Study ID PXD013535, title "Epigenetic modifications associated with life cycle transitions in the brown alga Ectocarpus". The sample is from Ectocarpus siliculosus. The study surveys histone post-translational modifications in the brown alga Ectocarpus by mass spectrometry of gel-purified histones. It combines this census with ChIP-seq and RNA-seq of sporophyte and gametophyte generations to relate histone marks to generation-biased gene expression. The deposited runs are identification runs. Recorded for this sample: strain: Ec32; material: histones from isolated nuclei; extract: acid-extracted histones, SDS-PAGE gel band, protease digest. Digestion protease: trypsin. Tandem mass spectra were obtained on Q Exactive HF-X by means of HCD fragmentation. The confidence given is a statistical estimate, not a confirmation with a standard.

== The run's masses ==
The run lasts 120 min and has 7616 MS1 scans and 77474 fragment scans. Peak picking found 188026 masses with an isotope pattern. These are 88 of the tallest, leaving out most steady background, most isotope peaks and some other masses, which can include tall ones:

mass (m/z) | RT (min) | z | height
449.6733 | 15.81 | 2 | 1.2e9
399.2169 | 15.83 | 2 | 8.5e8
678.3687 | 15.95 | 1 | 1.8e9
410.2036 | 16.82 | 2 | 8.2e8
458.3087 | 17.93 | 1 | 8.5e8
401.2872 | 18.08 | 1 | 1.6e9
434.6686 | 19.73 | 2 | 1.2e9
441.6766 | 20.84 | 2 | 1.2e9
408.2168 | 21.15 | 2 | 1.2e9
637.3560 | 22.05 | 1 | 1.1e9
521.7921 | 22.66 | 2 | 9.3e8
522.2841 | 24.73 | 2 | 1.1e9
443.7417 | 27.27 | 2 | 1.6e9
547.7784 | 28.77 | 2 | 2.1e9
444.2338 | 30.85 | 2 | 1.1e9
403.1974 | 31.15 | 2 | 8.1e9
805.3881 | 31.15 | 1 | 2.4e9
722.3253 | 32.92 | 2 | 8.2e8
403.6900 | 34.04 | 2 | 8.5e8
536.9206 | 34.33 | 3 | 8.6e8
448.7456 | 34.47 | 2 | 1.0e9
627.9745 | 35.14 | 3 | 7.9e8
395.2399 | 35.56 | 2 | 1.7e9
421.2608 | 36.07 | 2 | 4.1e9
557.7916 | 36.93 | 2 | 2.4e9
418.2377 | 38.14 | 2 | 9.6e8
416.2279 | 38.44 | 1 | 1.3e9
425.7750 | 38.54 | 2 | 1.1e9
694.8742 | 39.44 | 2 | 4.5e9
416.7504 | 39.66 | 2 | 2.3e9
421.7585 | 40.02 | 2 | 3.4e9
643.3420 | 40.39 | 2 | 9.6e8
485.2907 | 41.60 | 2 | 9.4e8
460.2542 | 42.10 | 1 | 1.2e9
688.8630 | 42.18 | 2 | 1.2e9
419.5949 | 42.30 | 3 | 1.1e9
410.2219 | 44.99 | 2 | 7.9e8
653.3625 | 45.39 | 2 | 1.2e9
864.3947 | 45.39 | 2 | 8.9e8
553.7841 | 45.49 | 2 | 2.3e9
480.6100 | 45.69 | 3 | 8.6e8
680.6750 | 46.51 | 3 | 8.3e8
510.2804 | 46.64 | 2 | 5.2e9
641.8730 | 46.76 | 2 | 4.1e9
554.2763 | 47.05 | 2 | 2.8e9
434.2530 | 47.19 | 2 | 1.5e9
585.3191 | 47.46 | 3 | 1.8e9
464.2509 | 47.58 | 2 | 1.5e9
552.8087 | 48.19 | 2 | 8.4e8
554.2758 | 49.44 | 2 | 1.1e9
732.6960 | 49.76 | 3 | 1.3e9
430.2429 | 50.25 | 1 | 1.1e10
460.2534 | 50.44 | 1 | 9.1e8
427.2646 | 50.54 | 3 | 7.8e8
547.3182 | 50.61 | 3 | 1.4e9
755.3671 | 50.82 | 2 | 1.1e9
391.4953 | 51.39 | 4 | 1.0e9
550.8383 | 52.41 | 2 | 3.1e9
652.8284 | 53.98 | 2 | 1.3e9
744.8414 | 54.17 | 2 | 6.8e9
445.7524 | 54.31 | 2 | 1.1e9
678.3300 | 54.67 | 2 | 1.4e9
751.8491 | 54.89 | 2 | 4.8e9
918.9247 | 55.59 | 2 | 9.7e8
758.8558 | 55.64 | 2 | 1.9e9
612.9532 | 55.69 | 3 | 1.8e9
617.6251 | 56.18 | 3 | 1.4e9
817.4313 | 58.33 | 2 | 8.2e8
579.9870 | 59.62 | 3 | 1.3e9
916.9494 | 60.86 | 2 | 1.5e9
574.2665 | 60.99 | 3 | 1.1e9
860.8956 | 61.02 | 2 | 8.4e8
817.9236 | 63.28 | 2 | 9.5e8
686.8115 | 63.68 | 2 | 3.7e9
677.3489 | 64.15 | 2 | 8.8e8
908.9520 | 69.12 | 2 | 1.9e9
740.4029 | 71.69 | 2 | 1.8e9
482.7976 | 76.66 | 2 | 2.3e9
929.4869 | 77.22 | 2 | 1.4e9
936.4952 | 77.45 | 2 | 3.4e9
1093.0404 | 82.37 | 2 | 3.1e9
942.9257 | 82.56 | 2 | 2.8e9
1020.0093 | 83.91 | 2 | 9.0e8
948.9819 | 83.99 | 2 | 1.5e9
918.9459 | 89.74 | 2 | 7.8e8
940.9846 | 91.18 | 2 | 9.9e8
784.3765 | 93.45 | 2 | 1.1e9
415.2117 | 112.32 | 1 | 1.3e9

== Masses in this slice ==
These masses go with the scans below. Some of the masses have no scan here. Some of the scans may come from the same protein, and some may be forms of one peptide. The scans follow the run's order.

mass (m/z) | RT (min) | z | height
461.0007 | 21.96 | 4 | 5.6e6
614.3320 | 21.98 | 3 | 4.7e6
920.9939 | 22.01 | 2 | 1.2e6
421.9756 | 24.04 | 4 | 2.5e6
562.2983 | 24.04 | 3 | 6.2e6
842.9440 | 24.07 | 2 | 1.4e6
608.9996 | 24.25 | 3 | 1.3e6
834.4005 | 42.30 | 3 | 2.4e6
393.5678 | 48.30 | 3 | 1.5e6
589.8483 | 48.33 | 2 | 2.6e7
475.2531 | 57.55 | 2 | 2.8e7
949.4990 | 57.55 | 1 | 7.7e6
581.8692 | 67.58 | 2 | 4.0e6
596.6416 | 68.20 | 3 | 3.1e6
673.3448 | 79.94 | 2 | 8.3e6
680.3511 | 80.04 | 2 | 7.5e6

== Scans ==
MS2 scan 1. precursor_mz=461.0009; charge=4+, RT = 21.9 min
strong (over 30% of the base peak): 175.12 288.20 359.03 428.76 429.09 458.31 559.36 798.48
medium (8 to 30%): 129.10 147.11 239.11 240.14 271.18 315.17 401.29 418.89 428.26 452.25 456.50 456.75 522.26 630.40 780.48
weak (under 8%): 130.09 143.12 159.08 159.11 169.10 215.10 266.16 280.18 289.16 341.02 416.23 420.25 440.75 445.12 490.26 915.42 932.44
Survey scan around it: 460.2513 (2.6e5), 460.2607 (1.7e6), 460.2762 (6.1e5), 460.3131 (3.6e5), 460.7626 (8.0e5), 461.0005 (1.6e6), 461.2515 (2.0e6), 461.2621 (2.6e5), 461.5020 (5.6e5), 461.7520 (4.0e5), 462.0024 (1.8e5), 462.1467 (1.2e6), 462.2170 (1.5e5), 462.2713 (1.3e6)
Interpreted peaks: y1 +R (175.12) | y2 +I (288.20) | y3 +I (401.29) | y4 +G (458.31) | y5 +T (559.36) | y5^2 (280.18) | y8 +PAA (798.48) | b8 (915.42) | b9^2 +K (522.26) | y2-NH3 (271.18) | y8-H2O (780.48) | precursor-H2O^4 (456.50) | precursor-NH3^4 (456.75) | internal-GT (159.08) | internal-PA (169.10) | internal-TH (239.11) | internal-PAA (240.14) | internal-HK (266.16)
Top candidate: RGTM(ox)TNTHKPAATGIIR (very strong, 99%)
Source protein: 40S ribosomal protein S19 (Esi_0187_0055, D7FP92)

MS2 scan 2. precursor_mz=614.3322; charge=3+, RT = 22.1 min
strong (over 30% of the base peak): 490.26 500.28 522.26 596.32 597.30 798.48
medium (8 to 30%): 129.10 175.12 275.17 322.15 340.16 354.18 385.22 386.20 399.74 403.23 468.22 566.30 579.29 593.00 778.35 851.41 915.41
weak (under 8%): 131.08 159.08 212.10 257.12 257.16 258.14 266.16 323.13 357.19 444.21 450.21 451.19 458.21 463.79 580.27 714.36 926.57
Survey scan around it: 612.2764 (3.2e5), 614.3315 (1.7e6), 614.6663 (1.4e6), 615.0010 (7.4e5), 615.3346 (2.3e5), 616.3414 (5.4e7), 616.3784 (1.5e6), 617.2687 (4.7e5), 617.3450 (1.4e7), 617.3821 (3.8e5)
Same neutral mass as scan 1, in a different charge state and at about the same time. The peaks in common include scan 1's b8, b9^2, y1 and y8.
Interpreted peaks: y1 +R (175.12) | y8 (798.48) | y8^2 (399.74) | y9 +K (926.57) | y9^2 (463.79) | b7 (778.35) | b8 +H (915.41) | b8^2 (458.21) | b9^2 +K (522.26) | b7-CH4SO (714.36) | b8-CH4SO (851.41) | b11-H2O^2 (597.30) | precursor-CH4SO^3 (593.00)
Top candidate: RGTM(ox)TNTHKPAATGIIR (strong, 90%)
Source protein: 40S ribosomal protein S19 (Esi_0187_0055, D7FP92)

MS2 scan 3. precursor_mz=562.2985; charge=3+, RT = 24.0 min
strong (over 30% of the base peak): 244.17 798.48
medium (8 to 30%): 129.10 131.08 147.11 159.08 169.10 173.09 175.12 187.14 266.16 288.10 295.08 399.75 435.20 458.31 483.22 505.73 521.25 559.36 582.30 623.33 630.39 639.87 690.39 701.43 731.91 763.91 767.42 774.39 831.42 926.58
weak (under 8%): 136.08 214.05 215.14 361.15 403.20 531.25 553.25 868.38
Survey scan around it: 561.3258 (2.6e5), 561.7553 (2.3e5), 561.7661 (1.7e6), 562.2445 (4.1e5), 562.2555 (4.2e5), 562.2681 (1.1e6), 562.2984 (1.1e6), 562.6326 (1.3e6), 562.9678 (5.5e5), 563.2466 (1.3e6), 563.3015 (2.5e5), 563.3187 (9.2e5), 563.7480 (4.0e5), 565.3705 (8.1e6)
Against scan 1, this peptide measures about 156.10 Da lighter. Recurring here: scan 1's y1, y4, y5 and y8.
Interpreted peaks: y1 +R (175.12) | y4 +GII (458.31) | y5 +T (559.36) | y6 +A (630.39) | y7 +A (701.43) | y8 +P (798.48) | y8^2 (399.75) | y9 +K (926.58) | y12^2 +NTH (639.87) | y13^2 +T (690.39) | y14^2 +M(ox) (763.91) | b2 +GT (159.08) | y14-CH4SO^2 (731.91) | b3-H2O (288.10) | b8-H2O^2 (435.20) | a2 (131.08) | internal-PA (169.10) | internal-AT (173.09) | internal-HK (266.16)
Top candidate: GTM(ox)TNTHKPAATGIIR (very strong, 99%)
Source protein: 40S ribosomal protein S19 (Esi_0187_0055, D7FP92)

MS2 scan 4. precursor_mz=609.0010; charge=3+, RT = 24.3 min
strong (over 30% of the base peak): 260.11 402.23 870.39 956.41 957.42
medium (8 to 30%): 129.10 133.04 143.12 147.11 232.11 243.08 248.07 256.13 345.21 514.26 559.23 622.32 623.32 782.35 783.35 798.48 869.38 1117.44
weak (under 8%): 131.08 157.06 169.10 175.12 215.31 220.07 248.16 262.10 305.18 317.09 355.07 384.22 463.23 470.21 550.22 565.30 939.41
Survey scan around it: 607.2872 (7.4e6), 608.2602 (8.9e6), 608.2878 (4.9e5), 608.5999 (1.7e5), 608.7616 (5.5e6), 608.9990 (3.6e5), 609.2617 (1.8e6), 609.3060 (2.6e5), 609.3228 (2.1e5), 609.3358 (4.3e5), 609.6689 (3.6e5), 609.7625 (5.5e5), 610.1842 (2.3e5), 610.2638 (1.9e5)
Relative to scan 1, this peptide measures about 15.99 Da lighter. Recurring here: that scan's y1 and y8. Shifted by that mass, divided by the ion's charge: scan 1's b9^2 to 514.26.
Interpreted peaks: y1 +R (175.12) | y8 (798.48) | b9^2 (514.26)
Top candidate: RGTMTNTHKPAATGIIR (weak, 60%)
Source protein: 40S ribosomal protein S19 (Esi_0187_0055, D7FP92), if the peptide is right
Probably co-isolated: VC(cam)SSC(cam)GYPGTK, 2+, precursor 608.26. Ions: y1 (147.11) | y2 (248.16) | b2 (260.11) | y3 (305.18) | y4 (402.23) | y5 (565.30) | y6 (622.32) | y7 (782.35) | y8 (869.38) | y9 (956.41)

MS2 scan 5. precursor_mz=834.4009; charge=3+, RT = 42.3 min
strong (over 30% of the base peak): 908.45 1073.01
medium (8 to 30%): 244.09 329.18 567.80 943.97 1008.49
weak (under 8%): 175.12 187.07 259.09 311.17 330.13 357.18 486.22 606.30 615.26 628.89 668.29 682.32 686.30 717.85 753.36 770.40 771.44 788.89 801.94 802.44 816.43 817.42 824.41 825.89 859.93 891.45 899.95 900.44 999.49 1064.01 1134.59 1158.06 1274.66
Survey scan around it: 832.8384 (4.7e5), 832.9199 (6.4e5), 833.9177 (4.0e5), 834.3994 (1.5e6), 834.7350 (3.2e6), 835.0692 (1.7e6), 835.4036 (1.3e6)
Interpreted peaks: y1 +R (175.12) | y9 (891.45) | y11 +SR (1134.59) | y11^2 (567.80) | y15^2 (717.85) | y16^2 +A (753.36) | y17^2 +A (788.89) | y18^2 +A (824.41) | y19^2 +A (859.93) | y20^2 +P (908.45) | y21^2 +A (943.97) | y22^2 +E (1008.49) | y23^2 +E (1073.01) | y25^2 +GI (1158.06) | b2 +DA (187.07) | b3 +G (244.09) | b4 +I (357.18) | b5 +E (486.22) | b6 +E (615.26) | b7 +A (686.30) | y22-H2O^2 (999.49) | y23-H2O^2 (1064.01) | b7-H2O (668.29) | a4 (329.18) | internal-EE (259.09) | internal-APAA (311.17) | internal-EEA (330.13)
Top candidate: DAGIEEAPAAAAAGGDSRPSTGTTATR (very strong, 99%)
Source protein: SAC domain-containing protein (Esi_0037_0098, D8LLP5)

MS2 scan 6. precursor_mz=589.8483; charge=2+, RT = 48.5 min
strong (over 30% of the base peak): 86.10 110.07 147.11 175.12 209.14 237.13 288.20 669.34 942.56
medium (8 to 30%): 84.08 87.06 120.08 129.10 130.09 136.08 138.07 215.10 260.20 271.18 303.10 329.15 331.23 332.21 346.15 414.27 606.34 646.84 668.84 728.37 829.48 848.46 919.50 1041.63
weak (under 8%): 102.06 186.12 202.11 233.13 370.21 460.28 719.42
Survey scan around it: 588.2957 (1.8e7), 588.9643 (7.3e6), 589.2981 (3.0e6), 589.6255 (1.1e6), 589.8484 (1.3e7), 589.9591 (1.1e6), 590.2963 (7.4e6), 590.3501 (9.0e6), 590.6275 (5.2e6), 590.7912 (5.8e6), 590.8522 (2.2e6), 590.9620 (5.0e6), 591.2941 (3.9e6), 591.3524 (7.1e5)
Interpreted peaks: y1 +K (147.11) | y2 +L (260.20) | y3 +A (331.23) | y4 +E (460.28) | y7 +QQL (829.48) | y8 +L (942.56) | y9 +V (1041.63) | b2 +HV (237.13) | b5 +LQQ (606.34) | b6 +L (719.42) | b7 +E (848.46) | b8 +A (919.50) | y1-H2O (129.10) | y1-NH3 (130.09) | b3-H2O (332.21) | a2 (209.14) | internal-LQQ (370.21) | Imm-K-NH3 (84.08) | Imm-L/I (86.10) | Imm-E (102.06) | Imm-H (110.07)
Top candidate: HVLQQLEALK (very strong, 99%)
Source protein: 40S ribosomal protein S19 (Esi_0187_0055, D7FP92)

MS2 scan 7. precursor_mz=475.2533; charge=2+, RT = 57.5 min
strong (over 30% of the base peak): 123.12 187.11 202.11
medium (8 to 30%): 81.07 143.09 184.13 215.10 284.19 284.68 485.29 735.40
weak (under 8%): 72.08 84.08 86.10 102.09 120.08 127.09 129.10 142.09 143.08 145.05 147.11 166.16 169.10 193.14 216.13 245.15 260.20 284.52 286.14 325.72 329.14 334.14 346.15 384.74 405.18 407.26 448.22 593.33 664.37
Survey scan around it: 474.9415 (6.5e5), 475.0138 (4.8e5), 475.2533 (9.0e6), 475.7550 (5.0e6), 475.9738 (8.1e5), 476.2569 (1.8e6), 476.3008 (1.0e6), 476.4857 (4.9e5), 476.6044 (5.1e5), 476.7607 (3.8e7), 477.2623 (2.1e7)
Interpreted peaks: y1 +K (147.11) | y2 +I (260.20) | y3 +F (407.26) | y5 +AD (593.33) | y6 +A (664.37) | y7 +A (735.40) | b2 +DV (215.10) | b3 +A (286.14) | y1-H2O (129.10) | a2 (187.11) | internal-AA (143.08) | internal-ADF (334.14) | internal-AADF (405.18) | Imm-V (72.08) | Imm-K-NH3 (84.08) | Imm-L/I (86.10) | Imm-F (120.08)
Top candidate: DVAAADFIK (very strong, 99%)
Source protein: 40S ribosomal protein S19 (Esi_0187_0055, D7FP92)

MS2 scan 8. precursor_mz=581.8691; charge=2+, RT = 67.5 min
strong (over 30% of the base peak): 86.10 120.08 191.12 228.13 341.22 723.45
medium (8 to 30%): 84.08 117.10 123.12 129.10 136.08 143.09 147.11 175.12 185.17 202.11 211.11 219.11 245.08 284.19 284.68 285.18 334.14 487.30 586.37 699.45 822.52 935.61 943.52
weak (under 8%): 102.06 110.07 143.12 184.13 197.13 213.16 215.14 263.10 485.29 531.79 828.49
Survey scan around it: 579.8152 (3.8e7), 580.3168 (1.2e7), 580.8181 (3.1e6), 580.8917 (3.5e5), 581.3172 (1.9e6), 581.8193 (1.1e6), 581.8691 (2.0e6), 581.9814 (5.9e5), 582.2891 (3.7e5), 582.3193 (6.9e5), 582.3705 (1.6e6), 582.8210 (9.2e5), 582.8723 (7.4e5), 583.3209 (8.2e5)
Interpreted peaks: y1 +R (175.12) | y7 (723.45) | y8 +V (822.52) | y9 +L (935.61) | b2 +VQ (228.13) | b3 +L (341.22) | b2-NH3 (211.11) | internal-LV-CO (185.17) | internal-VP (197.13) | internal-LV (213.16) | Imm-L/I (86.10)
Top candidate: VQLVPVLAAPR (strong, 90%)
Source protein: SAC domain-containing protein (Esi_0037_0098, D8LLP5)

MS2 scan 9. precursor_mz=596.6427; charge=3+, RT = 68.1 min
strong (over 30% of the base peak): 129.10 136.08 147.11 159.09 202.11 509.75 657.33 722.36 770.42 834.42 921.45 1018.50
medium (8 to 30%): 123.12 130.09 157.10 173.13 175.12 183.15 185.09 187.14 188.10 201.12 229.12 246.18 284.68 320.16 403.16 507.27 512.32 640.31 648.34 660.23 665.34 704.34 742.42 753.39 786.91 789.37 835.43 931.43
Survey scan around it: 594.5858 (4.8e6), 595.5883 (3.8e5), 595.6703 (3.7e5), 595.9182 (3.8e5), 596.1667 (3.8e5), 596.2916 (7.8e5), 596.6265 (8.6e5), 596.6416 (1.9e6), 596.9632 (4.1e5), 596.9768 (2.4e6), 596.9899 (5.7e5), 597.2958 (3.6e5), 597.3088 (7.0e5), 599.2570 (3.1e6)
Interpreted peaks: y1 +K (147.11) | y2 +V (246.18) | y5 +C(pam)DL (648.34) | y6 +W (834.42) | y7 +S (921.45) | y8 +P (1018.50) | y8^2 (509.75) | y13^2 (786.91) | b6 (657.33) | b7 +L (770.42) | y1-H2O (129.10) | y1-NH3 (130.09) | b6-NH3 (640.31) | b6-H2O^2 (320.16) | b7-NH3 (753.39) | a2 (188.10) | a7 (742.42) | internal-PS-CO (157.10) | internal-PS (185.09) | internal-VE-CO (201.12) | internal-VE (229.12) | internal-C(pam)DL (403.16) | Imm-W (159.09)
Top candidate: NTGRVELPSWC(pam)DLVK (moderate, 70%)
Source protein: 40S ribosomal protein S19 (Esi_0187_0055, D7FP92), if the peptide is right

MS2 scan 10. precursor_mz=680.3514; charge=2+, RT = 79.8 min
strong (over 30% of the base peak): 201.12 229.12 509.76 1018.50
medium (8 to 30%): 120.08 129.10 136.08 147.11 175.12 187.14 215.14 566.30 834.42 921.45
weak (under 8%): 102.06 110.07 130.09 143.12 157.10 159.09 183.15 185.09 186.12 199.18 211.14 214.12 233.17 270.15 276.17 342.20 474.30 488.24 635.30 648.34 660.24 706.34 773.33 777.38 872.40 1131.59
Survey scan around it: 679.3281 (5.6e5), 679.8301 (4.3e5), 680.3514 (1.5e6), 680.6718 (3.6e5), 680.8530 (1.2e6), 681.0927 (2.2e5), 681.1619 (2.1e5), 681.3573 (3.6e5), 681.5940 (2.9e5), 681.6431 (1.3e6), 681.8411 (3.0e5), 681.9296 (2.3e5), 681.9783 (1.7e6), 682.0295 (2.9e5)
Interpreted peaks: y1 +K (147.11) | y4 +DLV (474.30) | y5 +C(pam) (648.34) | y6 +W (834.42) | y7 +S (921.45) | y8 +P (1018.50) | y8^2 (509.76) | y9 +L (1131.59) | y9^2 (566.30) | b2 +VE (229.12) | b3 +L (342.20) | y1-H2O (129.10) | y1-NH3 (130.09) | a2 (201.12) | internal-PS-CO (157.10) | internal-LP-CO (183.15) | internal-PS (185.09) | internal-LP (211.14) | internal-PSWC(pam)DL (773.33) | Imm-E (102.06) | Imm-W (159.09)
Top candidate: VELPSWC(pam)DLVK (strong, 90%)
Source protein: 40S ribosomal protein S19 (Esi_0187_0055, D7FP92)

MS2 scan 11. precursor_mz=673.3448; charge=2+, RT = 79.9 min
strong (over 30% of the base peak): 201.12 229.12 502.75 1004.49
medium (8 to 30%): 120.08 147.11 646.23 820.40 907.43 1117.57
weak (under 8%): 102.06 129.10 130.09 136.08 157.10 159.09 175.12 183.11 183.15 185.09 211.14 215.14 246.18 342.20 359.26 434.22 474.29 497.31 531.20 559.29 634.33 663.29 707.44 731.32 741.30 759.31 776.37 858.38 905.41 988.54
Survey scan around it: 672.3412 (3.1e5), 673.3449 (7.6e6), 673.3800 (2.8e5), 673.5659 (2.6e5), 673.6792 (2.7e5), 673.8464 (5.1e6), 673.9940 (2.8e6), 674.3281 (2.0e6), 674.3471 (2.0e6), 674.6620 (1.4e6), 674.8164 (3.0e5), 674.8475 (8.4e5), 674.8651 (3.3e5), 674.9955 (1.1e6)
Compared with scan 10, the neutral mass is about 14.01 Da lighter. The peaks in common include scan 10's b2, b3, y1 and y4. Moved by the same mass, divided by the ion's charge: scan 10's y5 to 634.33, y6 to 820.40, y7 to 907.43, y8 to 1004.49, y8^2 to 502.75.
Interpreted peaks: y1 +K (147.11) | y2 +V (246.18) | y3 +L (359.26) | y4 +D (474.29) | y5 +C(cam) (634.33) | y6 +W (820.40) | y7 +S (907.43) | y8 +P (1004.49) | y8^2 (502.75) | y9 +L (1117.57) | y9^2 (559.29) | b2 +VE (229.12) | b3 +L (342.20) | y1-H2O (129.10) | y1-NH3 (130.09) | a2 (201.12) | internal-PS-CO (157.10) | internal-LP-CO (183.15) | internal-PS (185.09) | internal-LP (211.14) | internal-PSWC(cam) (531.20) | internal-PSWC(cam)D (646.23) | internal-PSWC(cam)DL (759.31) | Imm-E (102.06) | Imm-W (159.09)
Top candidate: VELPSWC(cam)DLVK (very strong, 99%)
Source protein: 40S ribosomal protein S19 (Esi_0187_0055, D7FP92)
Probably co-isolated: LSSSAAVEIEQELNDMGAR, 3+, precursor 673.99. Ions: y1 (175.12) | y4 (434.22) | y6 (663.29) | y7 (776.37) | y8 (905.41)

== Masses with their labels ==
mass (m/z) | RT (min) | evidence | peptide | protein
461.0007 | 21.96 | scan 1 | RGTM(ox)TNTHKPAATGIIR | 40S ribosomal protein S19 (D7FP92)
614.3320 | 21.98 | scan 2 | RGTM(ox)TNTHKPAATGIIR | 40S ribosomal protein S19 (D7FP92)
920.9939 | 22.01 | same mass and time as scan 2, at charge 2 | RGTM(ox)TNTHKPAATGIIR | 40S ribosomal protein S19 (D7FP92)
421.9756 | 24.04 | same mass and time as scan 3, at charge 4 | GTM(ox)TNTHKPAATGIIR | 40S ribosomal protein S19 (D7FP92)
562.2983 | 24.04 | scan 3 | GTM(ox)TNTHKPAATGIIR | 40S ribosomal protein S19 (D7FP92)
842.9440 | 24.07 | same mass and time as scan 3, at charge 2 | GTM(ox)TNTHKPAATGIIR | 40S ribosomal protein S19 (D7FP92)
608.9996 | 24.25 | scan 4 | RGTMTNTHKPAATGIIR (uncertain) | 40S ribosomal protein S19 (D7FP92), if the peptide is right
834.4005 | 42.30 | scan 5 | DAGIEEAPAAAAAGGDSRPSTGTTATR | SAC domain-containing protein (D8LLP5)
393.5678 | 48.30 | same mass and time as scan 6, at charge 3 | HVLQQLEALK | 40S ribosomal protein S19 (D7FP92)
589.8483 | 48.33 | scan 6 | HVLQQLEALK | 40S ribosomal protein S19 (D7FP92)
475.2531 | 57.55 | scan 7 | DVAAADFIK | 40S ribosomal protein S19 (D7FP92)
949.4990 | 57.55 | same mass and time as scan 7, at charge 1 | DVAAADFIK | 40S ribosomal protein S19 (D7FP92)
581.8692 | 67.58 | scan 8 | VQLVPVLAAPR | SAC domain-containing protein (D8LLP5)
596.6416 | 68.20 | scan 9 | NTGRVELPSWC(pam)DLVK (uncertain) | 40S ribosomal protein S19 (D7FP92), if the peptide is right
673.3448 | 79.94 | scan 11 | VELPSWC(cam)DLVK | 40S ribosomal protein S19 (D7FP92)
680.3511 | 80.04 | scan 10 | VELPSWC(pam)DLVK | 40S ribosomal protein S19 (D7FP92)

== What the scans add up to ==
- Scans 1, 2, 3, 6, 7, 10 and 11: 5 peptides of 40S ribosomal protein S19 (Esi_0187_0055, D7FP92). These scans cover residues 13-21, 33-43 and 90-116 of its 148 residues. Scans 4 and 9 may belong here too.
- Scans 5 and 8: 2 peptides of SAC domain-containing protein (Esi_0037_0098, D8LLP5). These scans cover residues 150-176 and 219-229 of its 1041 residues.